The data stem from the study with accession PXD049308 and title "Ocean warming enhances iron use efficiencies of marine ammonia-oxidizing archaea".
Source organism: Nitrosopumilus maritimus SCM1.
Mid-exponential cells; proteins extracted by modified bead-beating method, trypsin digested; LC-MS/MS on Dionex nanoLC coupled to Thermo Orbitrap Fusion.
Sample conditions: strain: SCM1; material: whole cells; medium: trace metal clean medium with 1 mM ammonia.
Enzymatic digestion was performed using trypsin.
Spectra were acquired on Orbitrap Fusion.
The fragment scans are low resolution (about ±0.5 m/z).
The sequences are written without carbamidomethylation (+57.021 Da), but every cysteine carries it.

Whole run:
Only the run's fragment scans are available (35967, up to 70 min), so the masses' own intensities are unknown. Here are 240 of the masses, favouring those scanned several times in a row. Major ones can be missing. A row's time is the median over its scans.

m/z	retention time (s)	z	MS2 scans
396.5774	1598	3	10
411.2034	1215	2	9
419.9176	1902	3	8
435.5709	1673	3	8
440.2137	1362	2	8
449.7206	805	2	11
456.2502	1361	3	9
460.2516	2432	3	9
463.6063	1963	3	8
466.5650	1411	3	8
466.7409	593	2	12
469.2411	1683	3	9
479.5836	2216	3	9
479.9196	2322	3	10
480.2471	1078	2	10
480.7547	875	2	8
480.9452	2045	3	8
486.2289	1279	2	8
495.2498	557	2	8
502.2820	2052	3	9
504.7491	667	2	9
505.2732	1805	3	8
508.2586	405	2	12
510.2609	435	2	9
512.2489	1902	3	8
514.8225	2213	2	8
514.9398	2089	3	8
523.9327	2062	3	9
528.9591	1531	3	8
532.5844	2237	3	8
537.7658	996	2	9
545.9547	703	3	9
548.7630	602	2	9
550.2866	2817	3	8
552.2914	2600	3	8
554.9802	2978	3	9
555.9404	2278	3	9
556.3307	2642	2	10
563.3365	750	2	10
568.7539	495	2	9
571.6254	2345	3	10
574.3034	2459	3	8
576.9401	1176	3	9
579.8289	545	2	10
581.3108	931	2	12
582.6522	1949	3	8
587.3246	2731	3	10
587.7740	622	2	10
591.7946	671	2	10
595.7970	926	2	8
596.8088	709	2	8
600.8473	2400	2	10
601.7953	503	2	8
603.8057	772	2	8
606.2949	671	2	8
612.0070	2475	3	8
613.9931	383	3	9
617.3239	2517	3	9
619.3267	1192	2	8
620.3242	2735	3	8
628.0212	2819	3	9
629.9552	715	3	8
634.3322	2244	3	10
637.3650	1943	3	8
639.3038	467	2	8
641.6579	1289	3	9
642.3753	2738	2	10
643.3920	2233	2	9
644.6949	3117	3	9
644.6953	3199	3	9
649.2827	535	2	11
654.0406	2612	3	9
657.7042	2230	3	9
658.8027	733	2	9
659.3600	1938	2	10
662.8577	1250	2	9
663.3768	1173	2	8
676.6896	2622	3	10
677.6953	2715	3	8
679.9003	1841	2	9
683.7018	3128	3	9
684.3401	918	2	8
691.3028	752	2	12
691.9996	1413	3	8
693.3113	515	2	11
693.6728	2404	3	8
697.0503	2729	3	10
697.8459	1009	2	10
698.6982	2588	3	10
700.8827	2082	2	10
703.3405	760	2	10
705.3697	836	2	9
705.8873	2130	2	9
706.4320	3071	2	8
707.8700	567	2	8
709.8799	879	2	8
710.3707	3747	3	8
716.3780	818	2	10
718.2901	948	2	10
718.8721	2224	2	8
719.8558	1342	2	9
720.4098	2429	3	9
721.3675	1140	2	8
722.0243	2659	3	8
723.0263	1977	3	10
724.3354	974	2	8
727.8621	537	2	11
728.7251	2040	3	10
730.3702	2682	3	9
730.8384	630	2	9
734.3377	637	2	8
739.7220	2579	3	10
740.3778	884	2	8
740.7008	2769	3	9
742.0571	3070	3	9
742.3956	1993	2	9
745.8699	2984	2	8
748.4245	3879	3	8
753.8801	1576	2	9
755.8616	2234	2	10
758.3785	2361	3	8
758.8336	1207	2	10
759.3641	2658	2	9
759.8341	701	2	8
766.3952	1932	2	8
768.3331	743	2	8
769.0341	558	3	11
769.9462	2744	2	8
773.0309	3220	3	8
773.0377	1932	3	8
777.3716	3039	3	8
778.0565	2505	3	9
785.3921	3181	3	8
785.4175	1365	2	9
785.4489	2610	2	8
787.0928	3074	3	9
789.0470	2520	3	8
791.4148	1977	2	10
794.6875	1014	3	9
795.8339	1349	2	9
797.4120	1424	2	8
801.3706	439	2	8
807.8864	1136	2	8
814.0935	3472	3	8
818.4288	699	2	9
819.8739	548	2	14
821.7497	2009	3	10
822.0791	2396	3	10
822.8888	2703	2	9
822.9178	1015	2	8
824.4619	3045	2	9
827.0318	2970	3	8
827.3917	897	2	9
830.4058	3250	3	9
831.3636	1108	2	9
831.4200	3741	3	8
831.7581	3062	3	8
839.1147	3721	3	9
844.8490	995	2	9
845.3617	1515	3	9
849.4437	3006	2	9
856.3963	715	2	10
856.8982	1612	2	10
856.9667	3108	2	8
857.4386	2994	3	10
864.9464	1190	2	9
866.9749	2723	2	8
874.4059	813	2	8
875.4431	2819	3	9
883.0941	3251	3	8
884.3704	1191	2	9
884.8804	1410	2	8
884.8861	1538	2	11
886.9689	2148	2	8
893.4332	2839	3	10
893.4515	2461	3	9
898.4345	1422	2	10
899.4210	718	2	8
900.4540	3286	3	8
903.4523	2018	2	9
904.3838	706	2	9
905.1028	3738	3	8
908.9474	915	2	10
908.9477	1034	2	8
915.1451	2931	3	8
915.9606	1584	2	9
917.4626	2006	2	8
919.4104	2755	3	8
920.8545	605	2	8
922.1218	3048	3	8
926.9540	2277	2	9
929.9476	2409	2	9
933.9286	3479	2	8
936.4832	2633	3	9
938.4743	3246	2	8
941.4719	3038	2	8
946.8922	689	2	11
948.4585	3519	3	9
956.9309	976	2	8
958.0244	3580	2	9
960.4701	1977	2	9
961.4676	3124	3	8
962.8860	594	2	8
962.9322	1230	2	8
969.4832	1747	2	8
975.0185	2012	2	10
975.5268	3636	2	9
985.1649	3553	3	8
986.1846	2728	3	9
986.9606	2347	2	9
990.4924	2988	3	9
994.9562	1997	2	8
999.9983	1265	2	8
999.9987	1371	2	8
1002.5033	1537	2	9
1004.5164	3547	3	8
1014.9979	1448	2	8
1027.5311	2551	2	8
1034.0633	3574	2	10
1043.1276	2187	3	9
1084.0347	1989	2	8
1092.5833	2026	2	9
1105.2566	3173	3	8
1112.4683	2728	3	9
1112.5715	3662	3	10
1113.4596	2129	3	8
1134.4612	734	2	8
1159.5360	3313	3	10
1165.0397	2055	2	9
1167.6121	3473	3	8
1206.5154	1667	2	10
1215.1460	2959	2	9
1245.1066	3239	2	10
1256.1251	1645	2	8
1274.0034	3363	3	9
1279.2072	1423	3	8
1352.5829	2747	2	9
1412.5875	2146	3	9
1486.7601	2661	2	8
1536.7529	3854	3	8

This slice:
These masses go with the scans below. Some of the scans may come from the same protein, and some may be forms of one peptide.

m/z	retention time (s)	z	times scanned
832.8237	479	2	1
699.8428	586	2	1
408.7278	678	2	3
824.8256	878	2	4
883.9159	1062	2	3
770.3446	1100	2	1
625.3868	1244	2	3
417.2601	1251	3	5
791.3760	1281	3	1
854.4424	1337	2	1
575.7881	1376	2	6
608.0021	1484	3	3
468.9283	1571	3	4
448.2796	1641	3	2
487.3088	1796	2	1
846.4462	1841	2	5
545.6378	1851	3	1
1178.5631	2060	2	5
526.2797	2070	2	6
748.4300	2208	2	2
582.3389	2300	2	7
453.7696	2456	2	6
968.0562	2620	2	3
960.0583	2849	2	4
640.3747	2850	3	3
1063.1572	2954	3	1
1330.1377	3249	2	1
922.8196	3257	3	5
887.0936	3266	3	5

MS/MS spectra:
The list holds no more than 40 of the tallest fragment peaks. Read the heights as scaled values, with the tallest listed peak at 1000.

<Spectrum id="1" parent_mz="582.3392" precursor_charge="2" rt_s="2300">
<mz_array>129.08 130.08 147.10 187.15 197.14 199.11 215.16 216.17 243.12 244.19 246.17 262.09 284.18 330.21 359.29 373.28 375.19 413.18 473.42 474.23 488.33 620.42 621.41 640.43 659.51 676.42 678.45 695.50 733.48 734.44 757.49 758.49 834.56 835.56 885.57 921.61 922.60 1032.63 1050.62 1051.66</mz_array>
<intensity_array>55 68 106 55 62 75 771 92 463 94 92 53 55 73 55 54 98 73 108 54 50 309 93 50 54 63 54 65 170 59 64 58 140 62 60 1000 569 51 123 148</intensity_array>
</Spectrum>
Fragment matches: 147.10 = y1, 246.17 = y2, 359.29 = y3, 473.42 = y4, 620.42 = y5, 733.48 = y6, 834.56 = y7, 921.61 = y8, 1050.62 = y9, 243.12 = b2, 330.21 = b3, 129.08 = y1-H2O, 130.08 = y1-NH3, 1032.63 = y9-H2O, 413.18 = b4-H2O, 215.16 = a2, 621.41 = y5 iso1, 734.44 = y6 iso1, 835.56 = y7 iso1, 922.60 = y8 iso1
Suggested sequence: LESTIFNLVK
Certainty: very high, 99%
Also possible: none
Protein: Isopropylmalate/isohomocitrate dehydrogenase (Nmar_1069, A9A4I7)

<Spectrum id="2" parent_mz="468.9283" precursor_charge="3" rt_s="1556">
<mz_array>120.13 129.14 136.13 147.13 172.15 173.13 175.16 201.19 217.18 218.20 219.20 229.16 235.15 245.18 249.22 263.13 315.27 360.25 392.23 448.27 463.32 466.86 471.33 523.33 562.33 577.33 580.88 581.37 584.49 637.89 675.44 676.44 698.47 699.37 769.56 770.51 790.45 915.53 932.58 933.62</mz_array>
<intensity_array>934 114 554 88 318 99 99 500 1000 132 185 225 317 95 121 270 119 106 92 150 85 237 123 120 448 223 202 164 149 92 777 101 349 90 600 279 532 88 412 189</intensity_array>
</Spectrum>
Fragment matches: 147.13 = y1, 218.20 = y2, 315.27 = y3, 471.33 = y4, 584.49 = y5, 698.47 = y6, 769.56 = y7, 932.58 = y8, 466.86 = y8²⁺, 523.33 = y9²⁺, 580.88 = y10²⁺, 245.18 = b2, 360.25 = b3, 129.14 = y1-H2O, 201.19 = y2-NH3, 915.53 = y8-NH3, 217.18 = a2, 463.32 = prec-H2O³⁺, 136.13 = imm(Y), 699.37 = y6 iso1, 770.51 = y7 iso1, 933.62 = y8 iso1
Suggested sequence: MLDLYANIRPAK
Certainty: very high, 99%
Also possible: none
Protein: Isopropylmalate/isohomocitrate dehydrogenase (Nmar_1069, A9A4I7)

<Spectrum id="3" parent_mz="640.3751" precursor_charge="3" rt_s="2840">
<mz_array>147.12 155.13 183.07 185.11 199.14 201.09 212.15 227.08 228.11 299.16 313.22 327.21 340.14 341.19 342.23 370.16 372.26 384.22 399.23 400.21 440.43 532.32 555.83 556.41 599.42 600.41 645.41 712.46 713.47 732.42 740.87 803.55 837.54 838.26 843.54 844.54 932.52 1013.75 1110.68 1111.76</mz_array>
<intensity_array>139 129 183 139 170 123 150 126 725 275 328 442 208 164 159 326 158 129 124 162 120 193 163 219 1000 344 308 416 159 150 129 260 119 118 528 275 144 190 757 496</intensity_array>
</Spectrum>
Fragment matches: 147.12 = y1, 599.42 = y5, 712.46 = y6, 843.54 = y7, 1013.75 = y9, 1110.68 = y10, 555.83 = y10²⁺, 740.87 = y14²⁺, 228.11 = b3, 327.21 = b4, 440.43 = b5, 837.54 = y16-H2O²⁺, 600.41 = y5 iso1, 713.47 = y6 iso1, 844.54 = y7 iso1, 1111.76 = y10 iso1
Suggested sequence: GAVVIGPNTPGIMIPELIK
Certainty: very high, 99%
Also possible: none
Protein: Succinate--CoA ligase [ADP-forming] subunit alpha (sucD, A9A4P2)

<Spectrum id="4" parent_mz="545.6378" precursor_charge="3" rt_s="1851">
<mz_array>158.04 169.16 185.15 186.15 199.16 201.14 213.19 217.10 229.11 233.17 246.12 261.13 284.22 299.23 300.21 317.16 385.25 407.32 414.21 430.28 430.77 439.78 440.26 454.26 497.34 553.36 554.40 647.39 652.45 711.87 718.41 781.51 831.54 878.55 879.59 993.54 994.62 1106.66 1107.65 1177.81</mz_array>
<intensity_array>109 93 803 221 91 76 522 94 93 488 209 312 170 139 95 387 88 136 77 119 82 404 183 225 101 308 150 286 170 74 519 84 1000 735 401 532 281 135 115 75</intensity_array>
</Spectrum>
Fragment matches: 284.22 = y2, 199.16 = y3²⁺, 454.26 = y4, 553.36 = y5, 652.45 = y6, 781.51 = y7, 261.13 = y7³⁺, 878.55 = y8, 439.78 = y8²⁺, 993.54 = y9, 497.34 = y9²⁺, 1106.66 = y10, 1177.81 = y11, 711.87 = y13²⁺, 213.19 = b2, 430.77 = y8-H2O²⁺, 185.15 = a2, 430.28 = a4, 554.40 = y5 iso1, 879.59 = y8 iso1, 994.62 = y9 iso1, 1107.65 = y10 iso1
Suggested sequence: VLMNAIDPEVVGLHK
Certainty: very high, 99%
Also possible: none
Protein: Anthranilate phosphoribosyltransferase (trpD, A9A298)

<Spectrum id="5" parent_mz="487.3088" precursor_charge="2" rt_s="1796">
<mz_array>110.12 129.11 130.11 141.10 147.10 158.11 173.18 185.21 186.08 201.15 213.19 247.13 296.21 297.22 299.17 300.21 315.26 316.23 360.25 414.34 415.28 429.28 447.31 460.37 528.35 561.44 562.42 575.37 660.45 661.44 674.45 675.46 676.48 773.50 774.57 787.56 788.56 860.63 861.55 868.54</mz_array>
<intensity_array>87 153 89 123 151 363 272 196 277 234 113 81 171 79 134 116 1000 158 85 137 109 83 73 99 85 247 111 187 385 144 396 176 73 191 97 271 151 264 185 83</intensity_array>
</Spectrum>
Fragment matches: 147.10 = y1, 315.26 = y3, 414.34 = y4, 561.44 = y5, 660.45 = y6, 773.50 = y7, 860.63 = y8, 201.15 = b2, 129.11 = y1-H2O, 296.21 = b3-H2O, 173.18 = a2, 562.42 = y5 iso1, 661.44 = y6 iso1, 774.57 = y7 iso1, 861.55 = y8 iso1
Suggested sequence: ISIVFVPAK
Certainty: very high, 99%
Also possible: none
Protein: Succinate--CoA ligase [ADP-forming] subunit alpha (sucD, A9A4P2)

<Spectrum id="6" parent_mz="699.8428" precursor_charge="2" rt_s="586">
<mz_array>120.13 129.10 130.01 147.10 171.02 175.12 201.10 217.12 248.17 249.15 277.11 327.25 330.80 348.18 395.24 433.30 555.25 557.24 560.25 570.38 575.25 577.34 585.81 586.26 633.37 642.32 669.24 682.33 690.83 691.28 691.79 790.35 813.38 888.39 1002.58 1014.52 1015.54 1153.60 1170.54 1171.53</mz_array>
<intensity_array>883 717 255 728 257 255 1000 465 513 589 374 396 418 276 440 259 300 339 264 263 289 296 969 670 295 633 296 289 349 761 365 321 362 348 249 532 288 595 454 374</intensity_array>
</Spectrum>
Fragment matches: 147.10 = y1, 248.17 = y2, 395.24 = y3, 813.38 = y7, 557.24 = y10²⁺, 1170.54 = y11, 585.81 = y11²⁺, 642.32 = y12²⁺, 586.26 = b6, 129.10 = y1-H2O, 633.37 = y12-H2O²⁺, 669.24 = b7-H2O, 201.10 = a2, 690.83 = prec-H2O²⁺, 691.79 = prec-NH3²⁺, 120.13 = imm(F), 1171.53 = y11 iso1
Suggested sequence: DIGGDKTTSEFTK
Certainty: very high, 99%
Also possible: none
Protein: Isopropylmalate/isohomocitrate dehydrogenase (Nmar_1069, A9A4I7)

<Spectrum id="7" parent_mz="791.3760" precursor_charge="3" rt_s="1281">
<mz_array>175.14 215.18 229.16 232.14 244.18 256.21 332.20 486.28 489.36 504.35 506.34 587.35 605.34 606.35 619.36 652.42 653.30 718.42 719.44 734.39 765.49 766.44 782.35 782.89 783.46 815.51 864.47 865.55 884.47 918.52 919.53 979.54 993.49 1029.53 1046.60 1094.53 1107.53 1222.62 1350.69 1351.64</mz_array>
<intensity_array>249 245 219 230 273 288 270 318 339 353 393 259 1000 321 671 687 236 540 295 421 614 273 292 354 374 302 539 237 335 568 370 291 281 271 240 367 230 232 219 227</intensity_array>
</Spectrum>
Fragment matches: 332.20 = y3, 504.35 = y5, 619.36 = y6, 718.42 = y7, 918.52 = y9, 1046.60 = y10, 884.47 = y16²⁺, 506.34 = b4, 605.34 = b5, 815.51 = b7, 486.28 = y5-H2O, 1029.53 = y10-NH3, 587.35 = b5-H2O, 783.46 = b13-H2O²⁺, 606.35 = b5 iso1, 719.44 = y7 iso1, 919.53 = y9 iso1
Suggested sequence: FDDKVPIYNSM[+15.9949]QEAVDATNAK
Certainty: very high, 99%
Also possible: none
Protein: Succinate--CoA ligase [ADP-forming] subunit alpha (sucD, A9A4P2)

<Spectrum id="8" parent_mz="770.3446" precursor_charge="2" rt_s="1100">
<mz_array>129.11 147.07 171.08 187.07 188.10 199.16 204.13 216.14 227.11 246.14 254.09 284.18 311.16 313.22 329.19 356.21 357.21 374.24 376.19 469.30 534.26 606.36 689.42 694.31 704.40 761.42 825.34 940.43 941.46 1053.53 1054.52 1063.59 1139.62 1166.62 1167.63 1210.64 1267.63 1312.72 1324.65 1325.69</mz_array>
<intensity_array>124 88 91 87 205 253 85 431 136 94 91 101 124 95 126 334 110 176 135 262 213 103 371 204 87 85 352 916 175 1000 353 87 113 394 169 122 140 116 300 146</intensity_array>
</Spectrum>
Fragment matches: 147.07 = y1, 376.19 = y4, 534.26 = y6, 694.31 = y7, 825.34 = y8, 940.43 = y9, 1053.53 = y10, 1166.62 = y11, 1267.63 = y12, 1324.65 = y13, 216.14 = b2, 374.24 = b4, 1063.59 = b10, 129.11 = y1-H2O, 704.40 = y14-H2O²⁺, 199.16 = b2-NH3, 356.21 = b4-H2O, 469.30 = b5-H2O, 188.10 = a2, 761.42 = prec-H2O²⁺, 941.46 = y9 iso1, 1054.52 = y10 iso1, 1167.63 = y11 iso1, 1325.69 = y13 iso1
Suggested sequence: NTGTIIDMCGTGGDK
Certainty: very high, 99%
Also possible: none
Protein: Anthranilate phosphoribosyltransferase (trpD, A9A298)

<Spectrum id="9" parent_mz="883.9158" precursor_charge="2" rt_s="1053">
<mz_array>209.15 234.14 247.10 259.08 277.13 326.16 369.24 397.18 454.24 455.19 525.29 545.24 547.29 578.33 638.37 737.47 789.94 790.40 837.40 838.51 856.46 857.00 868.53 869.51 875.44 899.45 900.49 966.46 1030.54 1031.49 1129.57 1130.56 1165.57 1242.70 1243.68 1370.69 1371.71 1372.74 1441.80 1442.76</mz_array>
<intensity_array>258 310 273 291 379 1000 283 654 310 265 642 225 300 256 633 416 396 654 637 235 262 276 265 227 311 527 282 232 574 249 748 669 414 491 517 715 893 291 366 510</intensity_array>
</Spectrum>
Fragment matches: 234.14 = y2, 578.33 = y6, 899.45 = y9, 1030.54 = y10, 1129.57 = y11, 1242.70 = y12, 1370.69 = y14, 1441.80 = y15, 789.94 = y16²⁺, 326.16 = b3, 397.18 = b4, 454.24 = b5, 525.29 = b6, 638.37 = b7, 737.47 = b8, 868.53 = b9, 369.24 = a4, 900.49 = y9 iso1, 1031.49 = y10 iso1, 1130.56 = y11 iso1
Suggested sequence: MGHAGAIVMGTYGSAESK
Certainty: very high, 99%
Also possible: none
Protein: Succinate--CoA ligase [ADP-forming] subunit alpha (sucD, A9A4P2)

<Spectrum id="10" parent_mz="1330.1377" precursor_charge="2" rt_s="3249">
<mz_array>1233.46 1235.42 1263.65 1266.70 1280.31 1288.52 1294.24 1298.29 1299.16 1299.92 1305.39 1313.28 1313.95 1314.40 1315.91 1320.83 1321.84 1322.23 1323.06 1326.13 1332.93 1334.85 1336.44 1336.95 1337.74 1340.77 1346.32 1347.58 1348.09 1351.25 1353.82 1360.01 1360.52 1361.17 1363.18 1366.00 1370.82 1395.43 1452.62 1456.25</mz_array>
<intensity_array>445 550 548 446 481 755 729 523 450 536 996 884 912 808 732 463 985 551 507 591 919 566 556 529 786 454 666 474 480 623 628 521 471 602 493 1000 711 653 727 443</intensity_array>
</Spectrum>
Fragment matches: none
Suggested sequence: DIPDLEGMVVVGEIGGDSEEMLAQR
Certainty: low, 60%
Also possible: none of these (low, 40%)
Protein: Succinate--CoA ligase [ADP-forming] subunit alpha (sucD, A9A4P2), if the peptide is right

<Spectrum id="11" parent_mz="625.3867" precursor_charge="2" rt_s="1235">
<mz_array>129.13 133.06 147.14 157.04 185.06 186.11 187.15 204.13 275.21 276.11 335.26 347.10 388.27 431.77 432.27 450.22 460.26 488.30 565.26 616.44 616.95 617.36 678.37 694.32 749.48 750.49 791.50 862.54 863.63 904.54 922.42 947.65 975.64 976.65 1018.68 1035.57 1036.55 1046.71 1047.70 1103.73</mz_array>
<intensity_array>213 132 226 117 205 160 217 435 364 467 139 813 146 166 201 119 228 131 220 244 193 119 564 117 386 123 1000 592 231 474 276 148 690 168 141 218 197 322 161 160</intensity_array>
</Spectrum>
Fragment matches: 147.14 = y1, 204.13 = y2, 275.21 = y3, 388.27 = y4, 749.48 = b7, 862.54 = b8, 431.77 = b8²⁺, 975.64 = b9, 488.30 = b9²⁺, 1046.71 = b10, 1103.73 = b11, 187.15 = y2-NH3, 947.65 = a9, 1018.68 = a10, 129.13 = a1 or y1-H2O, 616.44 = prec-H2O²⁺, 750.49 = b7 iso1, 863.63 = b8 iso1, 976.65 = b9 iso1, 1047.70 = b10 iso1
Suggested sequence: RPAEVPVLLAGK
Certainty: high, 90%
Also possible: none
Protein: Succinate--CoA ligase [ADP-forming] subunit alpha (sucD, A9A4P2)

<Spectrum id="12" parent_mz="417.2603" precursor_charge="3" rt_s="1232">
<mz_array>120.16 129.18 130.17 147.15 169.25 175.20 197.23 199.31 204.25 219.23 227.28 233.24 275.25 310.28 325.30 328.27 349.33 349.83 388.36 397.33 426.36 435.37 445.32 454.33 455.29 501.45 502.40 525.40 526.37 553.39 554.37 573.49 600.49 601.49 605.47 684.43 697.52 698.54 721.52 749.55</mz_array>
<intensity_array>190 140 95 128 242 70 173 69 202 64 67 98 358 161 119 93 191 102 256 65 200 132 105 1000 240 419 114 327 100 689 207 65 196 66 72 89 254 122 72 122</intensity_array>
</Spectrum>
The same neutral mass as scan 11, at another charge and at about the same time. Shared peaks include that scan's b7, y1, y2, y3 and y4.
Fragment matches: 147.15 = y1, 204.25 = y2, 275.25 = y3, 388.36 = y4, 501.45 = y5, 600.49 = y6, 697.52 = y7, 349.33 = y7²⁺, 325.30 = b3, 454.33 = b4, 553.39 = b5, 749.55 = b7, 426.36 = a4, 525.40 = a5, 721.52 = a7, 129.18 = a1 or y1-H2O, 455.29 = b4 iso1, 502.40 = y5 iso1, 554.37 = b5 iso1, 601.49 = y6 iso1, 698.54 = y7 iso1
Suggested sequence: RPAEVPVLLAGK
Certainty: very high, 99%
Also possible: none
Protein: Succinate--CoA ligase [ADP-forming] subunit alpha (sucD, A9A4P2)

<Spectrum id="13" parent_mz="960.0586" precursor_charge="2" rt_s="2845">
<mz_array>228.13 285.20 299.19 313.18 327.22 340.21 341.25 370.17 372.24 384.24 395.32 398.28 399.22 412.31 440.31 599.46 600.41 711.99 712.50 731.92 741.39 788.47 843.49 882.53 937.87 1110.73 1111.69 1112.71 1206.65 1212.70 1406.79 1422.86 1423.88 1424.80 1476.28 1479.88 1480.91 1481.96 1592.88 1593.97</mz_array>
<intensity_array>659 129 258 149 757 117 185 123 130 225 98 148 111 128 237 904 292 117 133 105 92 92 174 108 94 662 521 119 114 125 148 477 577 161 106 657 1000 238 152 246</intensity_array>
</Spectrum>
The same neutral mass as scan 3, at another charge and at about the same time. The peaks in common include that scan's b3, b4, b5, y5, y6, y7 and y10.
Fragment matches: 599.46 = y5, 712.50 = y6, 843.49 = y7, 1110.73 = y10, 1422.86 = y13, 711.99 = y13²⁺, 1479.88 = y14, 1592.88 = y15, 228.13 = b3, 327.22 = b4, 440.31 = b5, 299.19 = a4, 412.31 = a5, 600.41 = y5 iso1, 1111.69 = y10 iso1
Suggested sequence: GAVVIGPNTPGIMIPELIK
Certainty: high, 90%
Also possible: none
Protein: Succinate--CoA ligase [ADP-forming] subunit alpha (sucD, A9A4P2)

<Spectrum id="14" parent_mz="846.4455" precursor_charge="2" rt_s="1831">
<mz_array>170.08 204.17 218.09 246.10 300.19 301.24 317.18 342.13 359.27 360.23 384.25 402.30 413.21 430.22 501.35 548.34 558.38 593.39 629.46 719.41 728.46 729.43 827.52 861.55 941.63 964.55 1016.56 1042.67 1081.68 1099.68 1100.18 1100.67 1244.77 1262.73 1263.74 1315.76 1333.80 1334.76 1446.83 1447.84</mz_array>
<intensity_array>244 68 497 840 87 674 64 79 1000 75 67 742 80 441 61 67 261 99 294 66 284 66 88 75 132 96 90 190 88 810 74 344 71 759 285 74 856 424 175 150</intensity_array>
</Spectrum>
Fragment matches: 204.17 = y2, 301.24 = y3, 402.30 = y4, 501.35 = y5, 558.38 = y6, 629.46 = y7, 728.46 = y8, 827.52 = y9, 941.63 = y10, 1042.67 = y11, 1099.68 = y12, 1262.73 = y13, 1333.80 = y14, 1446.83 = y15, 246.10 = b2, 359.27 = b3, 430.22 = b4, 593.39 = b5, 964.55 = b9, 384.25 = y4-H2O, 1081.68 = y12-H2O, 1244.77 = y13-H2O, 1315.76 = y14-H2O, 342.13 = b3-NH3, 413.21 = b4-NH3, 218.09 = a2, 360.23 = b3 iso1, 729.43 = y8 iso1, 1263.74 = y13 iso1, 1334.76 = y14 iso1, 1447.84 = y15 iso1
Suggested sequence: NMIAYGTNVVAGVTPGK
Certainty: very high, 99%
Also possible: none
Protein: Succinate--CoA ligase [ADP-forming] subunit alpha (sucD, A9A4P2)

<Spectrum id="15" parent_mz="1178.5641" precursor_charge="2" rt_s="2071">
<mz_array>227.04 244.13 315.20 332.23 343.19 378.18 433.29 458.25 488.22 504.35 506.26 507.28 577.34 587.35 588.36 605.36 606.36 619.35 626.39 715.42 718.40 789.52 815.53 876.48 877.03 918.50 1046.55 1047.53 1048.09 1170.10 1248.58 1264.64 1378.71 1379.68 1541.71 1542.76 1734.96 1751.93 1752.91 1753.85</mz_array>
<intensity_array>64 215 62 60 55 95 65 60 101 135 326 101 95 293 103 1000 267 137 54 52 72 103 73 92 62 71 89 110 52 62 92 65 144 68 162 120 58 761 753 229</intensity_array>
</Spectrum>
Relative to scan 7, the neutral mass is about 15.99 Da lighter. Recurring here: scan 7's b5, b7, y3, y5, y6, y7, y9 and y10. Moved by the same mass, divided by the ion's charge: scan 7's y16²⁺ to 876.48.
Fragment matches: 332.23 = y3, 433.29 = y4, 504.35 = y5, 619.35 = y6, 718.40 = y7, 789.52 = y8, 918.50 = y9, 1046.55 = y10, 1264.64 = y12, 1378.71 = y13, 1541.71 = y14, 1751.93 = y16, 876.48 = y16²⁺, 1047.53 = y19²⁺, 378.18 = b3, 506.26 = b4, 605.36 = b5, 815.53 = b7, 315.20 = y3-NH3, 1734.96 = y16-NH3, 488.22 = b4-H2O, 587.35 = b5-H2O, 577.34 = a5, 507.28 = b4 iso1, 606.36 = b5 iso1, 1379.68 = y13 iso1, 1542.76 = y14 iso1, 1752.91 = y16 iso1
Suggested sequence: FDDKVPIYNSMQEAVDATNAK
Certainty: very high, 99%
Also possible: none
Protein: Succinate--CoA ligase [ADP-forming] subunit alpha (sucD, A9A4P2)

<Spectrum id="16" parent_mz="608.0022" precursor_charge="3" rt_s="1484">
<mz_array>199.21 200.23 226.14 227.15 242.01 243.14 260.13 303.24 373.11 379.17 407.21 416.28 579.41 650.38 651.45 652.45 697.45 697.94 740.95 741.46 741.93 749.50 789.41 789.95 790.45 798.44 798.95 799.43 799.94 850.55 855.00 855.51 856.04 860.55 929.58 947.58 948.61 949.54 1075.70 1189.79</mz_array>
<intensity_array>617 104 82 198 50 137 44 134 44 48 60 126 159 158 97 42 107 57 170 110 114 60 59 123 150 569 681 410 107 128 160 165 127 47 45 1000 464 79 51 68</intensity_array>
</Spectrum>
Fragment matches: 303.24 = y3, 416.28 = y4, 579.41 = y5, 650.38 = y6, 749.50 = y7, 850.55 = y8, 947.58 = y9, 1075.70 = y10, 1189.79 = y11, 697.45 = y13²⁺, 740.95 = y14²⁺, 798.44 = y15²⁺, 855.00 = y16²⁺, 227.15 = b2, 929.58 = y9-H2O, 789.41 = y15-H2O²⁺, 199.21 = a2, 948.61 = y9 iso1
Suggested sequence: IIDSGFNKPTVAYIAGR
Certainty: very high, 99%
Also possible: none
Protein: Succinate--CoA ligase [ADP-forming] subunit alpha (sucD, A9A4P2)

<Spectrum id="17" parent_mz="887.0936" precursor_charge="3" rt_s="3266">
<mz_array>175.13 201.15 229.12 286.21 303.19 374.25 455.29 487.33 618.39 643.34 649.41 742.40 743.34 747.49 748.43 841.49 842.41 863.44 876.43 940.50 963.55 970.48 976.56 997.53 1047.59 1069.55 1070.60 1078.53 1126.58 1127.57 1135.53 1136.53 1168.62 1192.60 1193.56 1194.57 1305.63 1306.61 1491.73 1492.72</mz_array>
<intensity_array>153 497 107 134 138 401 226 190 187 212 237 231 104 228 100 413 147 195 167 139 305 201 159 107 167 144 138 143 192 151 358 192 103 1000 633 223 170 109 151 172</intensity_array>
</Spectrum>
Fragment matches: 175.13 = y1, 303.19 = y2, 374.25 = y3, 487.33 = y4, 618.39 = y5, 747.49 = y6, 876.43 = y7, 963.55 = y8, 1078.53 = y9, 1135.53 = y10, 1192.60 = y11, 1305.63 = y12, 1491.73 = y14, 229.12 = b2, 970.48 = b9, 1069.55 = b10, 1168.62 = b11, 286.21 = y2-NH3, 201.15 = a2, 748.43 = y6 iso1, 1136.53 = y10 iso1, 1193.56 = y11 iso1, 1306.61 = y12 iso1, 1492.72 = y14 iso1
Suggested sequence: DIPDLEGMVVVGEIGGDSEEMLAQR
Certainty: very high, 99%
Also possible: none
Protein: Succinate--CoA ligase [ADP-forming] subunit alpha (sucD, A9A4P2)

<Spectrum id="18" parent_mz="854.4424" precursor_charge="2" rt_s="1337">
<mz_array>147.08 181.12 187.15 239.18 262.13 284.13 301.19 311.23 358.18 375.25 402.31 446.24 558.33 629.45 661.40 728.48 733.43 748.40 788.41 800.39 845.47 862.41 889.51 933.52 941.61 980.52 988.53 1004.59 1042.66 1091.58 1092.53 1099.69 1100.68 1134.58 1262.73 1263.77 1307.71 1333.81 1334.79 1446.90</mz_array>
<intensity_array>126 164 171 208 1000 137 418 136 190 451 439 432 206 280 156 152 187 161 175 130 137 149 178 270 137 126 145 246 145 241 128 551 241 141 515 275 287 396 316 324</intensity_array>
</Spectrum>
Compared with scan 14, the neutral mass is about 15.99 Da heavier. Shared peaks include scan 14's y7, y8, y10, y11, y12, y13, y14 and y15. Shifted by that mass: that scan's b2 to 262.13, b3 to 375.25, b4 to 446.24, b9 to 980.52.
Fragment matches: 147.08 = y1, 301.19 = y3, 402.31 = y4, 558.33 = y6, 629.45 = y7, 728.48 = y8, 941.61 = y10, 1042.66 = y11, 1099.69 = y12, 1262.73 = y13, 1333.81 = y14, 1446.90 = y15, 262.13 = b2, 375.25 = b3, 446.24 = b4, 980.52 = b9, 187.15 = y2-NH3, 358.18 = b3-NH3, 845.47 = prec-H2O²⁺, 1100.68 = y12 iso1, 1263.77 = y13 iso1, 1334.79 = y14 iso1
Suggested sequence: NM[+15.9949]IAYGTNVVAGVTPGK
Certainty: very high, 99%
Also possible: none
Protein: Succinate--CoA ligase [ADP-forming] subunit alpha (sucD, A9A4P2)

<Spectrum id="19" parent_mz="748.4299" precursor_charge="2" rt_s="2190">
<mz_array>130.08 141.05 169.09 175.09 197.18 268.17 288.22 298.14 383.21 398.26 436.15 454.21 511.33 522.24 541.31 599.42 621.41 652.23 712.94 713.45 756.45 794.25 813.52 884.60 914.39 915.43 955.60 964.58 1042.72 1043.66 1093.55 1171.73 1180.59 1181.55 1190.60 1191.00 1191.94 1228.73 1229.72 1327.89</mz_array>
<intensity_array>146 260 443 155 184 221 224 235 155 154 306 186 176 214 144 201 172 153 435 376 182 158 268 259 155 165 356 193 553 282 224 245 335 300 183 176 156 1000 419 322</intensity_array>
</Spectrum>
Fragment matches: 175.09 = y1, 288.22 = y2, 599.42 = y5, 813.52 = y7, 884.60 = y8, 955.60 = y9, 1042.72 = y10, 1171.73 = y11, 1228.73 = y12, 1327.89 = y13, 712.94 = y14²⁺, 169.09 = b2, 268.17 = b3, 454.21 = b5, 541.31 = b6, 398.26 = y7-H2O²⁺, 436.15 = b5-H2O, 1190.60 = b13-H2O, 141.05 = a2, 1043.66 = y10 iso1, 1229.72 = y12 iso1
Suggested sequence: APVGESAADVIVVLR
Certainty: very high, 99%
Also possible: none
Protein: Isopropylmalate/isohomocitrate dehydrogenase (Nmar_1069, A9A4I7)

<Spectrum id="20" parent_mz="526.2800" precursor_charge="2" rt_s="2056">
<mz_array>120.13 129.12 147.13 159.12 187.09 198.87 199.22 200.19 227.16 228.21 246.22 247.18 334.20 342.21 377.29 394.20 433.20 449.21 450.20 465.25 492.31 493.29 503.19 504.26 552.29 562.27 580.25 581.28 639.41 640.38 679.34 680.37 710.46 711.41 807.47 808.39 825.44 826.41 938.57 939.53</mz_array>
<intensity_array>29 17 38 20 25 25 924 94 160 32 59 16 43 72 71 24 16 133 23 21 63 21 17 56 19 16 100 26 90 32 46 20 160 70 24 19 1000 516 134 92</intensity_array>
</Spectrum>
Fragment matches: 147.13 = y1, 246.22 = y2, 377.29 = y3, 492.31 = y4, 639.41 = y5, 710.46 = y6, 825.44 = y7, 938.57 = y8, 227.16 = b2, 342.21 = b3, 129.12 = y1-H2O, 807.47 = y7-H2O, 199.22 = a2, 120.13 = imm(F), 493.29 = y4 iso1, 640.38 = y5 iso1, 711.41 = y6 iso1, 826.41 = y7 iso1, 939.53 = y8 iso1
Suggested sequence: LIDAFDMVK
Certainty: very high, 99%
Also possible: none
Protein: Succinate--CoA ligase [ADP-forming] subunit alpha (sucD, A9A4P2)

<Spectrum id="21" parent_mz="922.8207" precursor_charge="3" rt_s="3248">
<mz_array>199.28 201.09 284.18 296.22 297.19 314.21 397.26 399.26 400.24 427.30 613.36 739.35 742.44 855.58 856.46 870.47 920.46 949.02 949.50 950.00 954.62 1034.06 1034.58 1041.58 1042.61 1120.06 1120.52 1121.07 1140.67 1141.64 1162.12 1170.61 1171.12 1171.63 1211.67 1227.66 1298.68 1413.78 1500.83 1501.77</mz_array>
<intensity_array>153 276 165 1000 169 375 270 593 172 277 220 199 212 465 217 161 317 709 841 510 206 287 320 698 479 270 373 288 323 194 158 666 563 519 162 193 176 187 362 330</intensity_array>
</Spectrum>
Fragment matches: 399.26 = y3, 613.36 = y5, 742.44 = y6, 855.58 = y7, 954.62 = y8, 1041.58 = y9, 1140.67 = y10, 1211.67 = y11, 1298.68 = y12, 1413.78 = y13, 1500.83 = y14, 920.46 = y17²⁺, 949.02 = y18²⁺, 1034.06 = y20²⁺, 1120.52 = y22²⁺, 1170.61 = y23²⁺, 201.09 = b2, 314.21 = b3, 427.30 = b4, 870.47 = b9, 296.22 = b3-H2O, 739.35 = b8-H2O, 400.24 = y3 iso1, 856.46 = y7 iso1, 1042.61 = y9 iso1, 1141.64 = y10 iso1, 1501.77 = y14 iso1
Suggested sequence: ISLITGDGIGPELSDSAVSVLETIHDK
Certainty: very high, 99%
Also possible: none
Protein: Isopropylmalate/isohomocitrate dehydrogenase (Nmar_1069, A9A4I7)

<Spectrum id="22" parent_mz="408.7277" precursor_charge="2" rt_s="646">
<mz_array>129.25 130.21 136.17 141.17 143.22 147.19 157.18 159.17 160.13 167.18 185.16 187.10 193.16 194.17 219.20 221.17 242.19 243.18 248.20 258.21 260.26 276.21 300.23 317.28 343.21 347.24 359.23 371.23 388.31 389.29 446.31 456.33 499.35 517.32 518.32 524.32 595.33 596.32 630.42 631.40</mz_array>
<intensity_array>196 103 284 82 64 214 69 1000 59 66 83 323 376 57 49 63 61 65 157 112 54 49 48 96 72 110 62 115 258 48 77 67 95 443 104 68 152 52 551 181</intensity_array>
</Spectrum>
Fragment matches: 147.19 = y1, 260.26 = y2, 317.28 = y3, 388.31 = y4, 517.32 = y5, 630.42 = y6, 187.10 = b2, 242.19 = y2-H2O, 243.18 = y2-NH3, 371.23 = y4-NH3, 499.35 = y5-H2O, 159.17 = a2, 389.29 = y4 iso1, 518.32 = y5 iso1, 631.40 = y6 iso1
Suggested sequence: DALEAGIK
Certainty: very high, 99%
Also possible: none
Protein: Succinate--CoA ligase [ADP-forming] subunit alpha (sucD, A9A4P2)

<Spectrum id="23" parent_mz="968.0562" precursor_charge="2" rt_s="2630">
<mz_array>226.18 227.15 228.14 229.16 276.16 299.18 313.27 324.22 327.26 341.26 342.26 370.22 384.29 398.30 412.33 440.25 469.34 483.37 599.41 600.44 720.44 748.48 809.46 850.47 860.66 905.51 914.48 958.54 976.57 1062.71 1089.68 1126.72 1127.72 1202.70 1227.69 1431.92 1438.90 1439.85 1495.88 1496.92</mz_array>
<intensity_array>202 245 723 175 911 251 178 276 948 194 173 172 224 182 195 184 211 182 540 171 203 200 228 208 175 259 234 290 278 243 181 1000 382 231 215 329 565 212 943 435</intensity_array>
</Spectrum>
Compared with scan 3, this peptide measures about 15.99 Da heavier. Recurring here: that scan's b3, b4, b5 and y5. Moved by the same mass, divided by the ion's charge: scan 3's y10 to 1126.72, y14²⁺ to 748.48.
Fragment matches: 599.41 = y5, 1126.72 = y10, 1227.69 = y11, 1438.90 = y13, 1495.88 = y14, 748.48 = y14²⁺, 228.14 = b3, 327.26 = b4, 440.25 = b5, 809.46 = b9, 299.18 = a4, 412.33 = a5, 469.34 = a6, 600.44 = y5 iso1, 1127.72 = y10 iso1, 1439.85 = y13 iso1, 1496.92 = y14 iso1
Suggested sequence: GAVVIGPNTPGIM[+15.9949]IPELIK
Certainty: high, 90%
Also possible: none
Protein: Succinate--CoA ligase [ADP-forming] subunit alpha (sucD, A9A4P2)

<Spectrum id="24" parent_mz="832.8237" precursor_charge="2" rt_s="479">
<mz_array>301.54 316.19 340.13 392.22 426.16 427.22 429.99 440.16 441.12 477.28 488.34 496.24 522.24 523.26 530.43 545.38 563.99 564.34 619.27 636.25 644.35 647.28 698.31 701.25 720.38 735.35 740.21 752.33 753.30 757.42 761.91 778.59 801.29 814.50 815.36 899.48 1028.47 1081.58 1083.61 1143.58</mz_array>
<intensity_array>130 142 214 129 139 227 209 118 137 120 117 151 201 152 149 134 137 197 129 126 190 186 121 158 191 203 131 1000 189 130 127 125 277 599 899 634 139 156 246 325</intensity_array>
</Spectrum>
Fragment matches: 477.28 = y4, 564.34 = y5, 752.33 = y7, 899.48 = y8, 1028.47 = y9, 1143.58 = y10, 522.24 = b5, 735.35 = y7-NH3, 619.27 = b6-H2O, 753.30 = y7 iso1
Suggested sequence: SDDGM[+15.9949]DEFSTSSTNR
Certainty: high, 90%
Also possible: none
Protein: Anthranilate phosphoribosyltransferase (trpD, A9A298)

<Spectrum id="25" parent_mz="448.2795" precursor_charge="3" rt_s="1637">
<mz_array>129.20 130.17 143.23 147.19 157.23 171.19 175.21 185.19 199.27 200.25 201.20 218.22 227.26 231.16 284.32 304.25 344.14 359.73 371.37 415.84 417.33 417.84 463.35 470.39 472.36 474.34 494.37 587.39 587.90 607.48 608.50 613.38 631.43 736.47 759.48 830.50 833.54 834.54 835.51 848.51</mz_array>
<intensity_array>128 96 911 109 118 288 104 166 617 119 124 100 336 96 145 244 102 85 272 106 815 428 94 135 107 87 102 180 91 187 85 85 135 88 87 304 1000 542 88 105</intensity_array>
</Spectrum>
Fragment matches: 175.21 = y1, 371.37 = y3, 470.39 = y4, 833.54 = y7, 417.33 = y7²⁺, 227.26 = b2, 157.23 = y1-H2O, 199.27 = a2, 304.25 = b6²⁺ or y5²⁺, 359.73 = y6-H2O²⁺ or b7-H2O²⁺, 607.48 = y5 or b6, 736.47 = y6 or b7, 834.54 = y7 iso1
Suggested sequence: LLVAIPEHVPVR
Certainty: very high, 99%
Also possible: none
Protein: Succinate--CoA ligase [ADP-forming] subunit alpha (sucD, A9A4P2)

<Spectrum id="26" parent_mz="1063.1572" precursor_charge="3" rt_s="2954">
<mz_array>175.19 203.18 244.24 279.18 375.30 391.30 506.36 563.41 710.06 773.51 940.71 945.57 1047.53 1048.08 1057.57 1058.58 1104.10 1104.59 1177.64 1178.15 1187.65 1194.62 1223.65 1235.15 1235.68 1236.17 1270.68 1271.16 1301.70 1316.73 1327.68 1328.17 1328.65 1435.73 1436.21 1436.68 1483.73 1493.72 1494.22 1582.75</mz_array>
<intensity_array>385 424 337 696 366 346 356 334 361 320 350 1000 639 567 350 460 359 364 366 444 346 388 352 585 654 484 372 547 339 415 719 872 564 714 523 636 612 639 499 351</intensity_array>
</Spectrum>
Fragment matches: 375.30 = y3, 506.36 = y4, 563.41 = y5, 1047.53 = y19²⁺, 1104.10 = y20²⁺, 1177.64 = y21²⁺, 1235.15 = y22²⁺, 1270.68 = y23²⁺, 1327.68 = y24²⁺, 203.18 = b2, 175.19 = a2, 1435.73 = y13 or y26²⁺
Suggested sequence: TTDSENADFLSNLTDKGETDDELLGMLDK
Certainty: high, 90%
Also possible: none
Protein: Anthranilate phosphoribosyltransferase (trpD, A9A298)

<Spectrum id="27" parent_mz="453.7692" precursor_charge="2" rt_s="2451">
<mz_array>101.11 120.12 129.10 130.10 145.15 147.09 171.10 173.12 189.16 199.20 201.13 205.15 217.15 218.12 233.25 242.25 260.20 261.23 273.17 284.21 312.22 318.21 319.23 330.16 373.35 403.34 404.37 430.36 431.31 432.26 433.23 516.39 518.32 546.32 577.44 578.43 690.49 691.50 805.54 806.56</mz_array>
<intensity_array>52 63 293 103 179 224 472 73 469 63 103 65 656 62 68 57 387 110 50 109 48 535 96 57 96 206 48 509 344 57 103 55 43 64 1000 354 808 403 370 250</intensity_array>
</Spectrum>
Fragment matches: 147.09 = y1, 260.20 = y2, 373.35 = y3, 430.36 = y4, 577.44 = y5, 690.49 = y6, 805.54 = y7, 403.34 = y7²⁺, 217.15 = b2, 330.16 = b3, 129.10 = y1-H2O, 242.25 = y2-H2O, 199.20 = b2-H2O, 312.22 = b3-H2O, 516.39 = b5-H2O, 189.16 = a2, 120.12 = imm(F), 578.43 = y5 iso1, 691.50 = y6 iso1
Suggested sequence: TDIFGLLK
Certainty: very high, 99%
Also possible: none
Protein: Succinate--CoA ligase [ADP-forming] subunit alpha (sucD, A9A4P2)

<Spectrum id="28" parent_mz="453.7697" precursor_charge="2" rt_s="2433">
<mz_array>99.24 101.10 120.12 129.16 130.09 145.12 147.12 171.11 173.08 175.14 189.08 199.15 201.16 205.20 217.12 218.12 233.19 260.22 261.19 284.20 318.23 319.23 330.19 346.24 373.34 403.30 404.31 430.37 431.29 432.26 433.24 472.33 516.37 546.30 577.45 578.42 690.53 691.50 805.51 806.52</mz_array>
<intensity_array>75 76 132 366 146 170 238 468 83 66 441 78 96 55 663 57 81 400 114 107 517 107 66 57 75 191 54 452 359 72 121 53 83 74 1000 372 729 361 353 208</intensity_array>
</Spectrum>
Same precursor as scan 27 and at about the same time. Shared peaks include that scan's y1, y2, y3, y4, y5, y6, y7 and y7²⁺.
Fragment matches: 147.12 = y1, 260.22 = y2, 373.34 = y3, 430.37 = y4, 577.45 = y5, 690.53 = y6, 805.51 = y7, 403.30 = y7²⁺, 217.12 = b2, 330.19 = b3, 129.16 = y1-H2O, 199.15 = b2-H2O, 516.37 = b5-H2O, 189.08 = a2, 120.12 = imm(F), 578.42 = y5 iso1, 691.50 = y6 iso1, 806.52 = y7 iso1
Suggested sequence: TDIFGLLK
Certainty: very high, 99%
Also possible: none
Protein: Succinate--CoA ligase [ADP-forming] subunit alpha (sucD, A9A4P2)

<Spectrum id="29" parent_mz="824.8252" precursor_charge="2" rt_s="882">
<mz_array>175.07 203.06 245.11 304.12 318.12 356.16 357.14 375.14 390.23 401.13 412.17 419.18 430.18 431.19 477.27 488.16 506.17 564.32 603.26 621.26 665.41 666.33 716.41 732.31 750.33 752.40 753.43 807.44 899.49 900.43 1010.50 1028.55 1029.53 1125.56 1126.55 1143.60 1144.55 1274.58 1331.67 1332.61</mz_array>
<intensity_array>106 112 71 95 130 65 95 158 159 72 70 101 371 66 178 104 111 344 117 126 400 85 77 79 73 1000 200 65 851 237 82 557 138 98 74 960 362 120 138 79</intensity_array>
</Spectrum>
Against scan 24, the neutral mass is about 16.00 Da lighter. Recurring here: scan 24's y4, y5, y7, y8, y9 and y10. Moved by the same mass: that scan's b5 to 506.17.
Fragment matches: 390.23 = y3, 477.27 = y4, 564.32 = y5, 665.41 = y6, 752.40 = y7, 899.49 = y8, 1028.55 = y9, 1143.60 = y10, 1274.58 = y11, 1331.67 = y12, 203.06 = b2, 318.12 = b3, 375.14 = b4, 506.17 = b5, 621.26 = b6, 750.33 = b7, 1010.50 = y9-H2O, 1125.56 = y10-H2O, 357.14 = b4-H2O, 488.16 = b5-H2O, 603.26 = b6-H2O, 732.31 = b7-H2O, 175.07 = a2 or y1, 753.43 = y7 iso1, 900.43 = y8 iso1, 1029.53 = y9 iso1, 1144.55 = y10 iso1
Suggested sequence: SDDGMDEFSTSSTNR
Certainty: very high, 99%
Also possible: none
Protein: Anthranilate phosphoribosyltransferase (trpD, A9A298)

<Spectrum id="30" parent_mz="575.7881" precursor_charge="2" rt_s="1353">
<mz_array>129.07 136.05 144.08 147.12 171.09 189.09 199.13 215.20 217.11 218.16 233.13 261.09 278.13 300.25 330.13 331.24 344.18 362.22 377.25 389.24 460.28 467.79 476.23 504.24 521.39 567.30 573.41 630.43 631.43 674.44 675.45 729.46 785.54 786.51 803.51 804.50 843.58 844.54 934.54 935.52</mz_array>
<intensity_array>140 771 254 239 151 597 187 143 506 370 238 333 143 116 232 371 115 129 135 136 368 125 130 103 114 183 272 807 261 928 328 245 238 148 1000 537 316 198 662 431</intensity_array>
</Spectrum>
Fragment matches: 147.12 = y1, 331.24 = y3, 460.28 = y4, 573.41 = y5, 674.44 = y6, 803.51 = y7, 934.54 = y8, 467.79 = y8²⁺, 217.11 = b2, 129.07 = y1-H2O, 785.54 = y7-H2O, 199.13 = b2-H2O, 330.13 = b3-H2O, 189.09 = a2, 675.45 = y6 iso1, 786.51 = y7-H2O iso1, 804.50 = y7 iso1, 935.52 = y8 iso1
Suggested sequence: DTMETLELAK
Certainty: very high, 99%
Also possible: none
Protein: Succinate--CoA ligase [ADP-forming] subunit alpha (sucD, A9A4P2)

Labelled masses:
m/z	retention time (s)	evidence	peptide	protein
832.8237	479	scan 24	SDDGM[+15.9949]DEFSTSSTNR	trpD
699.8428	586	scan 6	DIGGDKTTSEFTK	Isopropylmalate/isohomocitrate dehydrogenase (A9A4I7)
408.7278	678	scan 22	DALEAGIK	sucD
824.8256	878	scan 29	SDDGMDEFSTSSTNR	trpD
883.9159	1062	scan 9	MGHAGAIVMGTYGSAESK	sucD
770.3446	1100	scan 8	NTGTIIDMCGTGGDK	trpD
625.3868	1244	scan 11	RPAEVPVLLAGK	sucD
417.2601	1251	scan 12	RPAEVPVLLAGK	sucD
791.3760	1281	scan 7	FDDKVPIYNSM[+15.9949]QEAVDATNAK	sucD
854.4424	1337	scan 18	NM[+15.9949]IAYGTNVVAGVTPGK	sucD
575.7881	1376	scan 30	DTMETLELAK	sucD
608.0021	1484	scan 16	IIDSGFNKPTVAYIAGR	sucD
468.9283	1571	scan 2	MLDLYANIRPAK	Isopropylmalate/isohomocitrate dehydrogenase (A9A4I7)
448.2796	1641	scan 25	LLVAIPEHVPVR	sucD
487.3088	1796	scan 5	ISIVFVPAK	sucD
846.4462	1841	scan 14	NMIAYGTNVVAGVTPGK	sucD
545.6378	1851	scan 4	VLMNAIDPEVVGLHK	trpD
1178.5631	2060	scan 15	FDDKVPIYNSMQEAVDATNAK	sucD
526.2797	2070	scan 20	LIDAFDMVK	sucD
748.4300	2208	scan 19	APVGESAADVIVVLR	Isopropylmalate/isohomocitrate dehydrogenase (A9A4I7)
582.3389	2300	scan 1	LESTIFNLVK	Isopropylmalate/isohomocitrate dehydrogenase (A9A4I7)
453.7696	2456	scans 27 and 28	TDIFGLLK	sucD
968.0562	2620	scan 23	GAVVIGPNTPGIM[+15.9949]IPELIK	sucD
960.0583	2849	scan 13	GAVVIGPNTPGIMIPELIK	sucD
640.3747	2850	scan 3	GAVVIGPNTPGIMIPELIK	sucD
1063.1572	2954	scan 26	TTDSENADFLSNLTDKGETDDELLGMLDK	trpD
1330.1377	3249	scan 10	DIPDLEGMVVVGEIGGDSEEMLAQR (uncertain)	sucD, if the peptide is right
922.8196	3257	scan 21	ISLITGDGIGPELSDSAVSVLETIHDK	Isopropylmalate/isohomocitrate dehydrogenase (A9A4I7)
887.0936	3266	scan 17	DIPDLEGMVVVGEIGGDSEEMLAQR	sucD

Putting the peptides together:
- Scans 1, 2, 6, 19 and 21: 5 peptides of Isopropylmalate/isohomocitrate dehydrogenase (Nmar_1069, A9A4I7). These scans cover residues 4-30, 71-85, 87-98, 303-312 and 319-331 of its 337 residues.
- Scans 3, 5, 7, 9, 11, 12, 13, 14, 15, 16, 17, 18, 20, 22, 23, 25, 27, 28 and 30: 13 peptides of Succinate--CoA ligase [ADP-forming] subunit alpha (sucD, A9A4P2). These scans cover residues 2-9, 38-54, 59-88, 96-125, 128-146, 200-250, 258-275 and 289-300 of its 305 residues. Scan 10 may belong here too.
- Scans 4, 8, 24, 26 and 29: 4 peptides of Anthranilate phosphoribosyltransferase (trpD, A9A298). These scans cover residues 32-60, 72-86, 221-235 and 244-258 of its 348 residues.